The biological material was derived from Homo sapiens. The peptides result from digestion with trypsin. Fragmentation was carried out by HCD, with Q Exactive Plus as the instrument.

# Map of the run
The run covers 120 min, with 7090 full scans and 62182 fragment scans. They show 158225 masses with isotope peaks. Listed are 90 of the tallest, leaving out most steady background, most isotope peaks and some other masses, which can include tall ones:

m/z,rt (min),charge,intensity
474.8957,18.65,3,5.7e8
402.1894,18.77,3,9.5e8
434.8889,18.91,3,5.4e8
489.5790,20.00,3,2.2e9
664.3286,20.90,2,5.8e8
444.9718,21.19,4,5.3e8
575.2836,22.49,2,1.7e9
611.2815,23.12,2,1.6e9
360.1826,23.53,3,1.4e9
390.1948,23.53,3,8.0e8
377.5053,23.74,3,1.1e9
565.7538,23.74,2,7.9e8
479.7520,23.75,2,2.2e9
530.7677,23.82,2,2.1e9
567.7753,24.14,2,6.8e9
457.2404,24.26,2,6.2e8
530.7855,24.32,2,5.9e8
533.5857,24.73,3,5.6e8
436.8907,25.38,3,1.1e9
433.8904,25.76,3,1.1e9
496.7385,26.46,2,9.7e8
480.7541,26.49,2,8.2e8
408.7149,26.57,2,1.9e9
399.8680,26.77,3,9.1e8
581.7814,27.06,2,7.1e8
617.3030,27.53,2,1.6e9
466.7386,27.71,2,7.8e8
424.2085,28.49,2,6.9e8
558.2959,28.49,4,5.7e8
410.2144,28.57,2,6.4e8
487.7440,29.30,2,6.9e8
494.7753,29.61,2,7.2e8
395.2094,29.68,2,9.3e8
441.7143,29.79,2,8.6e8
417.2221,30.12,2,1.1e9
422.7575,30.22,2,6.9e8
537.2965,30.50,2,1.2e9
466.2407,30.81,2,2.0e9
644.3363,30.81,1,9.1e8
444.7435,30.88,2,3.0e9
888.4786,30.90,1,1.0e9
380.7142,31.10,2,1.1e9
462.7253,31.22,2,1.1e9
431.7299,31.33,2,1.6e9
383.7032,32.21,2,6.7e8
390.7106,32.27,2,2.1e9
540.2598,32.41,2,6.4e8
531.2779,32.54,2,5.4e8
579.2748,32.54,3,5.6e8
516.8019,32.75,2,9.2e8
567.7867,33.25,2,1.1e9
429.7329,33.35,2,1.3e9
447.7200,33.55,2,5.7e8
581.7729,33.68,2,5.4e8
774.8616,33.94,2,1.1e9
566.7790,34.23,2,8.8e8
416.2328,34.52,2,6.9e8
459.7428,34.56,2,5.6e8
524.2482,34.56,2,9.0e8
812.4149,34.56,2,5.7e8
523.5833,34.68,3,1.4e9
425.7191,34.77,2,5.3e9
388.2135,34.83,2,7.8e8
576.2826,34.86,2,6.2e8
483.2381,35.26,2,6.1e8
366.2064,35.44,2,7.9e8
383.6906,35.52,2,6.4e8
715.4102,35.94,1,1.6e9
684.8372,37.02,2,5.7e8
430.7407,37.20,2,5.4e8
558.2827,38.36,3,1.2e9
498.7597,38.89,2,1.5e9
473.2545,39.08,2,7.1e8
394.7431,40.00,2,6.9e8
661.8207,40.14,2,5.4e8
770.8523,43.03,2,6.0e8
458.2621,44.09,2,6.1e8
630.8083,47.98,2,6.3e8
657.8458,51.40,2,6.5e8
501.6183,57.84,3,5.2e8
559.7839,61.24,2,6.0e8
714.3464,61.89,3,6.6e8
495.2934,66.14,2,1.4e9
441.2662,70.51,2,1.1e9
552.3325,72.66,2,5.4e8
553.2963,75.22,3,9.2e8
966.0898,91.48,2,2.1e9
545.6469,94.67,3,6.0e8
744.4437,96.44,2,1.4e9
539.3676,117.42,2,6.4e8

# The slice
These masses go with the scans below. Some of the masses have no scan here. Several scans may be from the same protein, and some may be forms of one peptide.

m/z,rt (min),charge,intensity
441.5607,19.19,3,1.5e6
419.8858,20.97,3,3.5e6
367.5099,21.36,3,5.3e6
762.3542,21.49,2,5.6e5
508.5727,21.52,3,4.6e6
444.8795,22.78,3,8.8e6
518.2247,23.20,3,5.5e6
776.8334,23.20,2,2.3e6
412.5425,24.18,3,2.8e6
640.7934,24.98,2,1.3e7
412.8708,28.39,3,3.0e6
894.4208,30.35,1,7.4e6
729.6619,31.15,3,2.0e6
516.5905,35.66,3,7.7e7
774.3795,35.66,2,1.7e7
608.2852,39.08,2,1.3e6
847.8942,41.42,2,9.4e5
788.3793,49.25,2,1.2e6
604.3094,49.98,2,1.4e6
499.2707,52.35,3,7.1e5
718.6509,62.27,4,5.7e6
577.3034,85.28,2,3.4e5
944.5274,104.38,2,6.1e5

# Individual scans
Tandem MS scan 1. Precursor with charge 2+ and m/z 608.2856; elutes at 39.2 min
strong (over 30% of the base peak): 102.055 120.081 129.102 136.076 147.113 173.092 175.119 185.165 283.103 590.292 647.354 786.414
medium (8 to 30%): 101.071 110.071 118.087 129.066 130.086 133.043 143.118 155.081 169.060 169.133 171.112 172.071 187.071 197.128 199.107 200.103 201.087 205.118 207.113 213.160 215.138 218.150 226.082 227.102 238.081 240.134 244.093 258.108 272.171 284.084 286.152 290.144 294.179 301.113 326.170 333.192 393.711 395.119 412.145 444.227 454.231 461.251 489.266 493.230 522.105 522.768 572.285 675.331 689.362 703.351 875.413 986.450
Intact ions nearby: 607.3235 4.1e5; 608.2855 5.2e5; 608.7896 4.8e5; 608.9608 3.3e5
Interpretation: EGNEPVEQWK
Conf.: 99%
Runners-up: n/a
Assignments: 147.113: y1, 333.192: y2, 461.251: y3, 590.292: y4, 689.362: y5, 786.414: y6, 393.711: y6^2, 187.071: b2, 301.113: b3, 129.102: y1-18, 130.086: y1-17, 444.227: y3-17, 572.285: y4-18, 169.060: b2-18, 283.103: b3-18, 284.084: b3-17, 412.145: b4-18, 102.055: a1, 326.170: EPV internal, 454.231: PVEQ internal, 101.071: imm. Q

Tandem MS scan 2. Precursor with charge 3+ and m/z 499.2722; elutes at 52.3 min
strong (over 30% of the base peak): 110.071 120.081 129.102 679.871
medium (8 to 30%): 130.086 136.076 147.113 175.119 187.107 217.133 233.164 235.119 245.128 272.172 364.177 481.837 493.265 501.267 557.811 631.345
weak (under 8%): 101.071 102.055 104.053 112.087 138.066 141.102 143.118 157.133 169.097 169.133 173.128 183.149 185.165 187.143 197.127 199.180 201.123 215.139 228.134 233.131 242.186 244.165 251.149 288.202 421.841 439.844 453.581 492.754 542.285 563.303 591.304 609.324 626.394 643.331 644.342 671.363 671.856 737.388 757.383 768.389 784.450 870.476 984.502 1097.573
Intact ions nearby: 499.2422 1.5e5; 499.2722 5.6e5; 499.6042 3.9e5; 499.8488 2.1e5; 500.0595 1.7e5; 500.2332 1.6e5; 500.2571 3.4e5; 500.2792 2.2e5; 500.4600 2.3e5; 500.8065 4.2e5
Interpretation: HPFLNLNTMRPR
Conf.: 99%
Runners-up: n/a
Assignments: 175.119: y1, 272.172: y2, 501.267: y8^2, 557.811: y9^2, 631.345: y10^2, 679.871: y11^2, 453.581: y11^3, 235.119: b2, 542.285: y4-17, 643.331: y5-17, 757.383: y6-17, 984.502: y8-17, 492.754: y8-17^2, 671.363: y11-17^2, 364.177: b3-18, 591.304: b5-18, 493.265: parent-18^3, 217.133: PF-28 internal, 228.134: LN internal, 245.128: PF internal, 104.053: imm. M, 110.071: imm. H, 112.087: imm. R-17, 120.081: imm. F

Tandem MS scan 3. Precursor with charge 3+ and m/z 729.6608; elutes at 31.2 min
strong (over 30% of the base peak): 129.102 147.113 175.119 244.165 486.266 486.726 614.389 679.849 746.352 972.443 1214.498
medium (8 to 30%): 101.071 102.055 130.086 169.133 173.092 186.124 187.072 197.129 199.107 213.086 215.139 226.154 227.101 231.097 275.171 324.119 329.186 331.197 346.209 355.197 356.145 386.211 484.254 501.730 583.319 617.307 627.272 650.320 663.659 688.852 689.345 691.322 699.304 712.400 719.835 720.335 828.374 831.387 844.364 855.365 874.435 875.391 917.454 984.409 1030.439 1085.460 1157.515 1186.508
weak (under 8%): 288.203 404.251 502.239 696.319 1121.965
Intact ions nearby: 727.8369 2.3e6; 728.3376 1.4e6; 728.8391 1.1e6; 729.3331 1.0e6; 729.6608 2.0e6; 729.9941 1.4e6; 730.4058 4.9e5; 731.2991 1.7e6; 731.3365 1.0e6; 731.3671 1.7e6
Interpretation: GKDKDGDGEGAGGAPEEMPVDR
Conf.: 90%
Runners-up: n/a
Assignments: 175.119: y1, 486.266: y4, 617.307: y5, 746.352: y6, 875.391: y7, 972.443: y8, 486.726: y8^2, 1157.515: y11, 186.124: b2, 1030.439: b11, 356.145: PEE internal, 102.055: imm. E

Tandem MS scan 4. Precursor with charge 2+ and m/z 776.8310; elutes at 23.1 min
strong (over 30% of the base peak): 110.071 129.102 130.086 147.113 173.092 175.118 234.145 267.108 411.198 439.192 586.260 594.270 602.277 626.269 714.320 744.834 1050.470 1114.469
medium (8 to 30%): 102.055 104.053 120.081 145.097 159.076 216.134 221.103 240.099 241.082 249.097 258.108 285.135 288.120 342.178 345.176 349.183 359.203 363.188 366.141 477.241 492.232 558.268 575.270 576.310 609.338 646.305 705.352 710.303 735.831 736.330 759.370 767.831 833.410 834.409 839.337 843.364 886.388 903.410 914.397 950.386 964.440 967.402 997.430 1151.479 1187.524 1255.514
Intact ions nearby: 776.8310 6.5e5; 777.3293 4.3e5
Interpretation: TAEHFQEAM[Oxidation]EESK
Conf.: 99%
Runners-up: n/a
Assignments: 147.113: y1, 234.145: y2, 363.188: y3, 492.232: y4, 710.303: y6, 839.337: y7, 967.402: y8, 1114.469: y9, 626.269: y10^2, 173.092: b2, 439.192: b4, 586.260: b5, 714.320: b6, 843.364: b7, 914.397: b8, 129.102: y1-18, 130.086: y1-17, 216.134: y2-18, 345.176: y3-18, 575.270: y5-64, 646.305: y6-64, 903.410: y8-64, 950.386: y8-17, 1050.470: y9-64, 1187.524: y10-64, 594.270: y10-64^2, 997.430: b9-64, 1255.514: b11-64, 145.097: a2, 411.198: a4, 558.268: a5, 744.834: parent-64^2, 767.831: parent-18^2, 240.099: QE-18 internal, 249.097: EH-18 internal, 258.108: QE internal, 267.108: EH internal, 285.135: HF internal, 102.055: imm. E, 104.053: imm. M, 110.071: imm. H, 120.081: imm. F

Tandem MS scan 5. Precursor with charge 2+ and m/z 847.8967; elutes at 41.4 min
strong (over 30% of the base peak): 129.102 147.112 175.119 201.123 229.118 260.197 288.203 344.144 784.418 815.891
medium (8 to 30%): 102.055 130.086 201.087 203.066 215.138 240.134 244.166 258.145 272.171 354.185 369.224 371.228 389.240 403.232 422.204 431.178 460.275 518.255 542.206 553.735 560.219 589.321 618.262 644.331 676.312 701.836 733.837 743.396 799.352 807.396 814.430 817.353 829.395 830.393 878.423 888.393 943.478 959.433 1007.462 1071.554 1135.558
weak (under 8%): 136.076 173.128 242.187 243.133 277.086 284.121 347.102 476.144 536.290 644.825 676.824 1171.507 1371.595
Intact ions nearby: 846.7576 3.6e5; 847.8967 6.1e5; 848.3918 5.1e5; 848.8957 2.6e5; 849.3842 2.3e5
Interpretation: DIDSEKEAAM[Oxidation]EAEIK
Conf.: 99%
Runners-up: n/a
Assignments: 147.112: y1, 260.197: y2, 389.240: y3, 460.275: y4, 589.321: y5, 807.396: y7, 878.423: y8, 1007.462: y9, 1135.558: y10, 676.312: y12^2, 733.837: y13^2, 229.118: b2, 344.144: b3, 431.178: b4, 560.219: b5, 817.353: b7, 888.393: b8, 959.433: b9, 553.735: b10^2, 618.262: b11^2, 129.102: y1-18, 130.086: y1-17, 242.187: y2-18, 371.228: y3-18, 743.396: y7-64, 814.430: y8-64, 943.478: y9-64, 701.836: y13-64^2, 542.206: b5-18, 799.352: b7-18, 1171.507: b11-64, 1371.595: b13-64, 201.123: a2, 815.891: parent-64^2, 201.087: EA internal, 203.066: DS internal, 215.138: EI-28 internal, 240.134: EK-18 internal, 243.133: EI internal, 258.145: EK internal, 277.086: M[Oxidation]E internal, 102.055: imm. E

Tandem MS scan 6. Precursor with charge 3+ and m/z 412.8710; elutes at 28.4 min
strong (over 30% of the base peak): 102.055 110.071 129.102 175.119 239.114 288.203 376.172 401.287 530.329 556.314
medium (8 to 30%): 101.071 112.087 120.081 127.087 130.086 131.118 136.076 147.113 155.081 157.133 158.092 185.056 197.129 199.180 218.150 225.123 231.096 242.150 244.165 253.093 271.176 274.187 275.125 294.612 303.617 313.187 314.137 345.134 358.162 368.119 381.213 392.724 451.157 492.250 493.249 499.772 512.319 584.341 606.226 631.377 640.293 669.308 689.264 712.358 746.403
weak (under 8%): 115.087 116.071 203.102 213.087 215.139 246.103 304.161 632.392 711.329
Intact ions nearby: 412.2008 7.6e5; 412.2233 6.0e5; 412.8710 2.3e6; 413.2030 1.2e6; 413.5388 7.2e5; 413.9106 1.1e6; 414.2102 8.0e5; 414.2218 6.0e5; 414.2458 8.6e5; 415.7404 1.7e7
Interpretation: THHN[Deamidated]DTELIR
Conf.: 99%
Runners-up: n/a
Assignments: 175.119: y1, 288.203: y2, 401.287: y3, 530.329: y4, 631.377: y5, 746.403: y6, 239.114: b2, 376.172: b3, 246.103: b4^2, 606.226: b5, 303.617: b5^2, 158.092: y1-17, 271.176: y2-17, 512.319: y4-18, 358.162: b3-18, 294.612: b5-18^2, 689.264: b6-18, 345.134: b6-18^2, 203.102: TE-28 internal, 213.087: TE-18 internal, 231.096: TE internal, 253.093: HN[Deamidated] internal, 275.125: HH internal, 368.119: HN[Deamidated]D internal, 102.055: imm. E, 110.071: imm. H, 112.087: imm. R-17

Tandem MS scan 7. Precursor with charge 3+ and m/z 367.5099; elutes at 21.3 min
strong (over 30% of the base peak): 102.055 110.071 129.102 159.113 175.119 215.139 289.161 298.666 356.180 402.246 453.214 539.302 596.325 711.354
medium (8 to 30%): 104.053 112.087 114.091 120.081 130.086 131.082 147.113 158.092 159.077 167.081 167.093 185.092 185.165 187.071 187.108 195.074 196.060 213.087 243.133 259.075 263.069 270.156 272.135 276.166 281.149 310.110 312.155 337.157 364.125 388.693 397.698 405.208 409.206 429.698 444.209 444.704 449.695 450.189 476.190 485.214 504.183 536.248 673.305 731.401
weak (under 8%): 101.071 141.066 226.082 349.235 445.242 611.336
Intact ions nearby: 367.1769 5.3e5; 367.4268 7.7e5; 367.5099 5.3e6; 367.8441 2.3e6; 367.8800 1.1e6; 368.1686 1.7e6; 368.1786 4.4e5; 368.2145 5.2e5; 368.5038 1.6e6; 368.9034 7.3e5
Interpretation: LEM[Oxidation]DGHLNR
Conf.: 99%
Runners-up: n/a
Assignments: 175.119: y1, 289.161: y2, 402.246: y3, 539.302: y4, 270.156: y4^2, 596.325: y5, 298.666: y5^2, 711.354: y6, 356.180: y6^2, 429.698: y7^2, 243.133: b2, 158.092: y1-17, 272.135: y2-17, 397.698: y7-64^2, 485.214: y8-18^2, 215.139: a2, 263.069: M[Oxidation]D internal, 102.055: imm. E, 104.053: imm. M, 110.071: imm. H, 112.087: imm. R-17

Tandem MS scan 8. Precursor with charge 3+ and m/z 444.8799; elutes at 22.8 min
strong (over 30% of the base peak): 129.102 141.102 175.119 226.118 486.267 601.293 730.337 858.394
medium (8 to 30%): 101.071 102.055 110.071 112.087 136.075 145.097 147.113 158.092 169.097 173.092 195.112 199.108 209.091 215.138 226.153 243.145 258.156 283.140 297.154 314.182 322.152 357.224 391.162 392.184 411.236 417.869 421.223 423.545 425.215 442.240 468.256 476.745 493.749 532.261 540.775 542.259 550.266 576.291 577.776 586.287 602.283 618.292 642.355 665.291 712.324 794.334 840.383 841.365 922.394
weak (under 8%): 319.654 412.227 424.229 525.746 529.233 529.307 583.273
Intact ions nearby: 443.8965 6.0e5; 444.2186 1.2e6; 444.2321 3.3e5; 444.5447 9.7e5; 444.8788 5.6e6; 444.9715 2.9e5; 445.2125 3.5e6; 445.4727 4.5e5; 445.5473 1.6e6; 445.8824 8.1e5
Interpretation: PANKQEDEVM[Oxidation]R
Conf.: 99%
Runners-up: n/a
Assignments: 175.119: y1, 322.152: y2, 421.223: y3, 550.266: y4, 665.291: y5, 794.334: y6, 922.394: y7, 525.746: y8^2, 618.292: y10^2, 169.097: b2, 283.140: b3, 411.236: b4, 392.184: b7^2, 158.092: y1-17, 258.156: y2-64, 357.224: y3-64, 486.267: y4-64, 601.293: y5-64, 730.337: y6-64, 858.394: y7-64, 493.749: y8-64^2, 586.287: y10-64^2, 141.102: a2, 423.545: parent-64^3, 314.182: ANK internal, 442.240: ANKQ internal, 101.071: imm. Q, 102.055: imm. E, 112.087: imm. R-17

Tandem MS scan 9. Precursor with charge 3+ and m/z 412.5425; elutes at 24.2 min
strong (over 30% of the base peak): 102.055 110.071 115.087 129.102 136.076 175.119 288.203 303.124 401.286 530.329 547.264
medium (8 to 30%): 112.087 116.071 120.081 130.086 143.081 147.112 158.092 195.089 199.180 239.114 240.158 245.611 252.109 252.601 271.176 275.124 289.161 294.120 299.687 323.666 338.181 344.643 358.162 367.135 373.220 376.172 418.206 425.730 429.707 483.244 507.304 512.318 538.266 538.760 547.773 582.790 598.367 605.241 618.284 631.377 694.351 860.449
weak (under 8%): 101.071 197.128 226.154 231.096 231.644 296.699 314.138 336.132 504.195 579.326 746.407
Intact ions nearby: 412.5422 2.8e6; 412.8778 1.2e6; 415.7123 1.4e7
Relative to scan 6, this peptide measures about 0.99 Da lighter. The peaks in common include scan 6's b2, b3, y1, y2, y3, y4, y5 and y6. Moved by the same mass, divided by the ion's charge: that scan's b4^2 to 245.611, b5 to 605.241, b5^2 to 303.124.
Interpretation: THHNDTELIR
Conf.: 99%
Runners-up: n/a
Assignments: 175.119: y1, 288.203: y2, 401.286: y3, 530.329: y4, 631.377: y5, 746.407: y6, 860.449: y7, 239.114: b2, 376.172: b3, 245.611: b4^2, 605.241: b5, 303.124: b5^2, 158.092: y1-17, 271.176: y2-17, 512.318: y4-18, 358.162: b3-18, 294.120: b5-18^2, 344.643: b6-18^2, 231.096: TE internal, 252.109: HN internal, 275.124: HH internal, 367.135: HND internal, 504.195: HHND internal, 102.055: imm. E, 110.071: imm. H, 112.087: imm. R-17

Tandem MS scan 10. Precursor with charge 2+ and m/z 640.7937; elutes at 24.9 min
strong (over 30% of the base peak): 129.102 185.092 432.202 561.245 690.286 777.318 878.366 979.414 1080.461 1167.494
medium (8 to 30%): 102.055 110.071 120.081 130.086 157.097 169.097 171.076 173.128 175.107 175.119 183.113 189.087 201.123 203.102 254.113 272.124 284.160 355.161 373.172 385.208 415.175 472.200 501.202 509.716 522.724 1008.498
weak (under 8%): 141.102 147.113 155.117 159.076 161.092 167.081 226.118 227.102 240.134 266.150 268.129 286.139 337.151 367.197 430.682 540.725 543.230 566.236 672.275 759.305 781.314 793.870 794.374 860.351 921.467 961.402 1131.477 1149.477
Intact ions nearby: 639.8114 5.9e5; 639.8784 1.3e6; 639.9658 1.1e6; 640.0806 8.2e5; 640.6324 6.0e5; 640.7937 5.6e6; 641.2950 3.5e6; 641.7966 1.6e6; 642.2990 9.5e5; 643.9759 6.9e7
Interpretation: ISTTTSEEPC[Carbamidomethyl]R
Conf.: 99%
Runners-up: n/a
Assignments: 175.119: y1, 432.202: y3, 561.245: y4, 690.286: y5, 777.318: y6, 878.366: y7, 979.414: y8, 1080.461: y9, 1167.494: y10, 201.123: b2, 415.175: y3-17, 543.230: y4-18, 672.275: y5-18, 759.305: y6-18, 860.351: y7-18, 430.682: y7-18^2, 961.402: y8-18, 1149.477: y10-18, 183.113: b2-18, 284.160: b3-18, 385.208: b4-18, 173.128: a2, 161.092: ST-28 internal, 171.076: ST-18 internal, 175.107: TT-28 internal, 185.092: TT-18 internal, 189.087: ST internal, 203.102: TT internal, 227.102: EP internal, 102.055: imm. E

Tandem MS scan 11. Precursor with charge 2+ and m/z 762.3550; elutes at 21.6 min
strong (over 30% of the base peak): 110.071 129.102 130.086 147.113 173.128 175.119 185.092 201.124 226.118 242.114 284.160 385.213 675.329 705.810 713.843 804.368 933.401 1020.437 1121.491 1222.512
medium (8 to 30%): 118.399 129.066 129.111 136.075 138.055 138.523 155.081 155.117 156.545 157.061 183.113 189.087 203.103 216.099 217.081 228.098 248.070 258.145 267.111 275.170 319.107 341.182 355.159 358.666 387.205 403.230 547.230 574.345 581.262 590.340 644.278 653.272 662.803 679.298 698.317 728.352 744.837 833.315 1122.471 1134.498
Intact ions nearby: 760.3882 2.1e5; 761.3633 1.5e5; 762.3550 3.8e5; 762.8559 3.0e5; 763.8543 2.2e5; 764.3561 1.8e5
Compared with scan 10, this peptide measures about 243.12 Da heavier. Shared peaks include that scan's b2. Moved by the same mass: that scan's y3 to 675.329 (y5 here), y4 to 804.368 (y6 here), y5 to 933.401 (y7 here), y6 to 1020.437 (y8 here), y7 to 1121.491 (y9 here).
Interpretation: ISTTTSEEPC[Carbamidomethyl]RDK
Conf.: 99%
Runners-up: n/a
Assignments: 147.113: y1, 675.329: y5, 804.368: y6, 933.401: y7, 1020.437: y8, 1121.491: y9, 705.810: y12^2, 201.124: b2, 129.102: y1-18, 130.086: y1-17, 183.113: b2-18, 284.160: b3-18, 385.213: b4-18, 173.128: a2

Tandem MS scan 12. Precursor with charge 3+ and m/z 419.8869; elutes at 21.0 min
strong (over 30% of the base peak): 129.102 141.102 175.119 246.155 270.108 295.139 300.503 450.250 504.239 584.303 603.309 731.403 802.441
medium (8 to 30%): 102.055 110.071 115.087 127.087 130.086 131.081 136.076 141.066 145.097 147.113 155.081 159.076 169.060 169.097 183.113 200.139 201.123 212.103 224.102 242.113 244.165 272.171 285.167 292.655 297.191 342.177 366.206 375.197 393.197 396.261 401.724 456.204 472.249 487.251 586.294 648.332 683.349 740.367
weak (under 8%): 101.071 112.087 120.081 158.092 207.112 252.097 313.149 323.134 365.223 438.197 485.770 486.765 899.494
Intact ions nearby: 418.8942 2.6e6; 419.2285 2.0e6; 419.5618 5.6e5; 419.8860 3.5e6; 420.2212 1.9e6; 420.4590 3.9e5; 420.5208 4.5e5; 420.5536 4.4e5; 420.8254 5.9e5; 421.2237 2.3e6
Interpretation: EGTAPAKVEEAR
Conf.: 99%
Runners-up: n/a
Assignments: 175.119: y1, 246.155: y2, 375.197: y3, 504.239: y4, 603.309: y5, 731.403: y6, 366.206: y6^2, 802.441: y7, 401.724: y7^2, 899.494: y8, 450.250: y8^2, 485.770: y9^2, 456.204: b5, 158.092: y1-17, 169.060: b2-18, 270.108: b3-18, 438.197: b5-18, 102.055: a1, 159.076: a2, 141.102: AP-28 internal, 169.097: AP internal, 200.139: AK internal, 297.191: PAK internal, 396.261: PAKV internal, 112.087: imm. R-17

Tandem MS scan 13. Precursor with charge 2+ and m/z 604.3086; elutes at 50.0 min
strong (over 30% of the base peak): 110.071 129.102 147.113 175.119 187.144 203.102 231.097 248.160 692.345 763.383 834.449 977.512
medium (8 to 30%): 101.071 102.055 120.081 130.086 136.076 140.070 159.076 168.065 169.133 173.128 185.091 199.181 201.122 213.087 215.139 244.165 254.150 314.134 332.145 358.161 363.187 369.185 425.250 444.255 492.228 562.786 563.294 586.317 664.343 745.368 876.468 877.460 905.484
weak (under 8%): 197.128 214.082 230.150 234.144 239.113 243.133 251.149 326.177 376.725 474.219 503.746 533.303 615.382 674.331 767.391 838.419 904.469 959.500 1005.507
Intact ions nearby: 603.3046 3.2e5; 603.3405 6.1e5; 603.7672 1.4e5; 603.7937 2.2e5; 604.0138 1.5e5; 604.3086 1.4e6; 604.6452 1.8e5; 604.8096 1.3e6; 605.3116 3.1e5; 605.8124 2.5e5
Interpretation: TETLASLEDTK
Conf.: 99%
Runners-up: n/a
Assignments: 147.113: y1, 248.160: y2, 363.187: y3, 492.228: y4, 692.345: y6, 763.383: y7, 876.468: y8, 977.512: y9, 231.097: b2, 332.145: b3, 129.102: y1-18, 130.086: y1-17, 230.150: y2-18, 474.219: y4-18, 674.331: y6-18, 745.368: y7-18, 959.500: y9-18, 213.087: b2-18, 314.134: b3-18, 203.102: a2, 159.076: AS internal, 173.128: SL-28 internal, 187.144: TL-28 internal, 197.128: TL-18 internal, 201.122: SL internal, 215.139: TL internal, 243.133: LE internal, 358.161: LED internal, 102.055: imm. E

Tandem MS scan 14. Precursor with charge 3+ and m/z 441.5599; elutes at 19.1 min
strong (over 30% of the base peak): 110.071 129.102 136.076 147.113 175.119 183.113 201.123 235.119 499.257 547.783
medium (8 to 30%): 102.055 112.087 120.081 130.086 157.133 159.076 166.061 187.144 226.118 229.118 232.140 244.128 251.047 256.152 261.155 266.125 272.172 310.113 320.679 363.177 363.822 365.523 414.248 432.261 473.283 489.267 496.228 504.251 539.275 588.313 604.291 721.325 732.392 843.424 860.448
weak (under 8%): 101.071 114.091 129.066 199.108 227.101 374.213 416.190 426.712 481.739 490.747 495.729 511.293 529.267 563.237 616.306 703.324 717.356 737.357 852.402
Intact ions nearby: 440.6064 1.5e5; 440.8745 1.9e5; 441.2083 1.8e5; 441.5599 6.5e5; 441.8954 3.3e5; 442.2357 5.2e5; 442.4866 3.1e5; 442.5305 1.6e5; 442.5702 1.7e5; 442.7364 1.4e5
Interpretation: LDPHQKDDINK
Conf.: 99%
Runners-up: n/a
Assignments: 147.113: y1, 261.155: y2, 489.267: y4, 604.291: y5, 732.392: y6, 860.448: y7, 499.257: y8^2, 547.783: y9^2, 365.523: y9^3, 229.118: b2, 129.102: y1-18, 130.086: y1-17, 244.128: y2-17, 843.424: y7-17, 490.747: y8-17^2, 539.275: y9-17^2, 201.123: a2, 363.177: PHQ internal, 721.325: PHQKDD internal, 101.071: imm. Q, 110.071: imm. H

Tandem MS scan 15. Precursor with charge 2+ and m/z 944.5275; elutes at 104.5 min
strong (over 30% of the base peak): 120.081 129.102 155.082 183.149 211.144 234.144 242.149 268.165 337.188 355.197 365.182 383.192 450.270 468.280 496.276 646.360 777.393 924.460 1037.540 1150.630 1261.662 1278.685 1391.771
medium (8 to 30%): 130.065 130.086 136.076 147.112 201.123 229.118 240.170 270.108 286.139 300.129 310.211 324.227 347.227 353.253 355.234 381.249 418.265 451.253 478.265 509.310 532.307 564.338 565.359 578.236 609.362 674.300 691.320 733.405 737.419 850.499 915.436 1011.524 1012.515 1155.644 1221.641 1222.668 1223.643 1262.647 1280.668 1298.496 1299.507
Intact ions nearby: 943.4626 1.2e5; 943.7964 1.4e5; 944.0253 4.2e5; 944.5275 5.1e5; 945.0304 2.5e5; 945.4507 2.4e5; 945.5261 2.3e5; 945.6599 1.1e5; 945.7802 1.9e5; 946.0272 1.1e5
Interpretation: no peptide assigned

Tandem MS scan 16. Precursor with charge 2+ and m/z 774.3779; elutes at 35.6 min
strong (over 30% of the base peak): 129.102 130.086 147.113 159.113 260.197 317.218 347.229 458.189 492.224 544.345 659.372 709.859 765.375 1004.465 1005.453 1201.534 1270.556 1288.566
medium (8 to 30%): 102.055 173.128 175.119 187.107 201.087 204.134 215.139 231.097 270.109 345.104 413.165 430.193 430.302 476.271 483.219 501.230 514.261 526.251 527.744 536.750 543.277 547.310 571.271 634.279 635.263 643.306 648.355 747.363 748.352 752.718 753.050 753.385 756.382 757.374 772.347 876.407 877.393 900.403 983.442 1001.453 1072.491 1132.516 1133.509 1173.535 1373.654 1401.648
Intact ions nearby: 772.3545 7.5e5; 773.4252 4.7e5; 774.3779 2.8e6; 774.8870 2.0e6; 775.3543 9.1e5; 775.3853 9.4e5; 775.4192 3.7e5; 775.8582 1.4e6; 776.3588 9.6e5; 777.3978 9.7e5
Interpretation: ELRDEEQTAESIK
Conf.: 90%
Runners-up: n/a
Assignments: 147.113: y1, 260.197: y2, 347.229: y3, 476.271: y4, 547.310: y5, 648.355: y6, 709.859: y12^2, 514.261: b4, 643.306: b5, 772.347: b6, 900.403: b7, 1001.453: b8, 501.230: b8^2, 1072.491: b9, 536.750: b9^2, 1201.534: b10, 1288.566: b11, 1401.648: b12, 129.102: y1-18, 130.086: y1-17, 983.442: b8-18, 492.224: b8-18^2, 527.744: b9-18^2, 1270.556: b11-18, 102.055: a1, 215.139: a2, 1173.535: a10, 1373.654: a12, 765.375: parent-18^2, 201.087: AE internal, 430.193: EQTA internal
Likely co-fragmented peptide: SVTEQGAELSNEER/2 at m/z 774.86, with 175.119: y1, 187.107: b2, 634.279: y5, 747.363: y6, 876.407: y7, 1004.465: y9, 1132.516: y10

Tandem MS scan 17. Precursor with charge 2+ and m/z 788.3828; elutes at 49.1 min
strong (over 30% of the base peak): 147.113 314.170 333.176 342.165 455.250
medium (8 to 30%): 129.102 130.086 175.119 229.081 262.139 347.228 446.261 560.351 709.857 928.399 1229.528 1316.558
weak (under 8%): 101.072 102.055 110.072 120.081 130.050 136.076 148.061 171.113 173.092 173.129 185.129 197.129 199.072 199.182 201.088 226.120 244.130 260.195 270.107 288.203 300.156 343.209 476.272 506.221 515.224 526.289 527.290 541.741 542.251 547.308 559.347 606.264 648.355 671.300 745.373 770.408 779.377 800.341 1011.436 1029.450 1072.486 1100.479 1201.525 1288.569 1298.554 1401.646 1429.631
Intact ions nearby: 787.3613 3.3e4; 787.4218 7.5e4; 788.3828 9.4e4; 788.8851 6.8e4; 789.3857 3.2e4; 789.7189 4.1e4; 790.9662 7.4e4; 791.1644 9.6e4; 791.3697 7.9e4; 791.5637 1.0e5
Relative to scan 16, the neutral mass is about 28.01 Da heavier. The peaks in common include scan 16's y1, y2, y3, y4, y5, y6 and y12^2. Moved by the same mass, divided by the ion's charge: that scan's b5 to 671.300, b6 to 800.341, b7 to 928.399, b8 to 1029.450, b8^2 to 515.224.
Interpretation: [Formyl]-ELRDEEQTAESIK
Conf.: 55%
Runners-up: n/a
Assignments: 147.113: y1, 260.195: y2, 347.228: y3, 476.272: y4, 547.308: y5, 648.355: y6, 709.857: y12^2, 542.251: b4, 671.300: b5, 800.341: b6, 928.399: b7, 1029.450: b8, 515.224: b8^2, 1100.479: b9, 1229.528: b10, 1316.558: b11, 1429.631: b12, 129.102: y1-18, 130.086: y1-17, 1011.436: b8-18, 506.221: b8-18^2, 541.741: b9-18^2, 606.264: b10-18^2, 1298.554: b11-18, 130.050: a1, 1072.486: a9, 1201.525: a10, 1288.569: a11, 1401.646: a12, 779.377: parent-18^2, 101.072: imm. Q, 102.055: imm. E

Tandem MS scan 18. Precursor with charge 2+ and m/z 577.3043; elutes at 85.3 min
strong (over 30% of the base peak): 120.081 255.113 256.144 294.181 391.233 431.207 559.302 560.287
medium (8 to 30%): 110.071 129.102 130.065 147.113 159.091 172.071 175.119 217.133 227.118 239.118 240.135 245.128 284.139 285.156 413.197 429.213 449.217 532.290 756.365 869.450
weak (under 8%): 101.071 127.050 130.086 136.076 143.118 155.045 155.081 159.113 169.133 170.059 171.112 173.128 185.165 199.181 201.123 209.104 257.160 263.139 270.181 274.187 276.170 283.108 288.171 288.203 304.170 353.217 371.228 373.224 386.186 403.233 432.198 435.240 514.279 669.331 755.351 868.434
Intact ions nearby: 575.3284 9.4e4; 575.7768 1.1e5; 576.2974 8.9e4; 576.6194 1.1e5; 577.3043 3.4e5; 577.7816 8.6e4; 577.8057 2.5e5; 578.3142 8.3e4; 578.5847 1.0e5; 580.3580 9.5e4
Interpretation: GNILSYW[Dioxidation]IR
Conf.: 40%
Runners-up: n/a
Assignments: 175.119: y1, 288.203: y2, 669.331: y4, 756.365: y5, 869.450: y6, 172.071: b2, 285.156: b3, 155.045: b2-17, 257.160: a3, 136.076: imm. Y, 159.091: imm. W

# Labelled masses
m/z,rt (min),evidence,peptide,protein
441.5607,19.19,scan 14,LDPHQKDDINK,DNAJC2
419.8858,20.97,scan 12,EGTAPAKVEEAR,TBX3
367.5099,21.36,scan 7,LEM[Oxidation]DGHLNR,SDF4
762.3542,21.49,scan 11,ISTTTSEEPC[Carbamidomethyl]RDK,TBX3
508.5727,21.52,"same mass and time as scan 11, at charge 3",ISTTTSEEPC[Carbamidomethyl]RDK,TBX3
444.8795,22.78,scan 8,PANKQEDEVM[Oxidation]R,ARPC3
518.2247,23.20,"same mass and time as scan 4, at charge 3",TAEHFQEAM[Oxidation]EESK,SDF4
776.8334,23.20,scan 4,TAEHFQEAM[Oxidation]EESK,SDF4
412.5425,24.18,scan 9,THHNDTELIR,GMPS
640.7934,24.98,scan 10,ISTTTSEEPC[Carbamidomethyl]R,TBX3
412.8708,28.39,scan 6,THHN[Deamidated]DTELIR,GMPS
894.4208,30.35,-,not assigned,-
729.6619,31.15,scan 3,GKDKDGDGEGAGGAPEEMPVDR,RXRB
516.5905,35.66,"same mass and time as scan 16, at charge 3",ELRDEEQTAESIK,MCM6
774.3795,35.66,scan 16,ELRDEEQTAESIK,MCM6
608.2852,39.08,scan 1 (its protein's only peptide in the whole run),EGNEPVEQWK,SPIN4 (rests on one peptide)
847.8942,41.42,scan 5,DIDSEKEAAM[Oxidation]EAEIK,TCERG1
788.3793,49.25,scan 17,[Formyl]-ELRDEEQTAESIK (uncertain),"MCM6, if the peptide is right"
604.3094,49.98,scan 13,TETLASLEDTK,CLIP1
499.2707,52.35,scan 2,HPFLNLNTMRPR,TBX3
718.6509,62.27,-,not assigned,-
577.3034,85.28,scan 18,GNILSYW[Dioxidation]IR (only a guess),"TMEM126A, if the peptide is right"
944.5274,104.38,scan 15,not assigned,-

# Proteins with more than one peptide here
- Scans 2, 10, 11 and 12: 4 peptides of T-box transcription factor TBX3 (TBX3, O15119). These scans cover residues 395-407, 460-471 and 626-637 of its 743 residues.
- Scans 4 and 7: 2 peptides of 45 kDa calcium-binding protein (SDF4, Q9BRK5). These scans cover residues 67-75 and 131-143 of its 362 residues.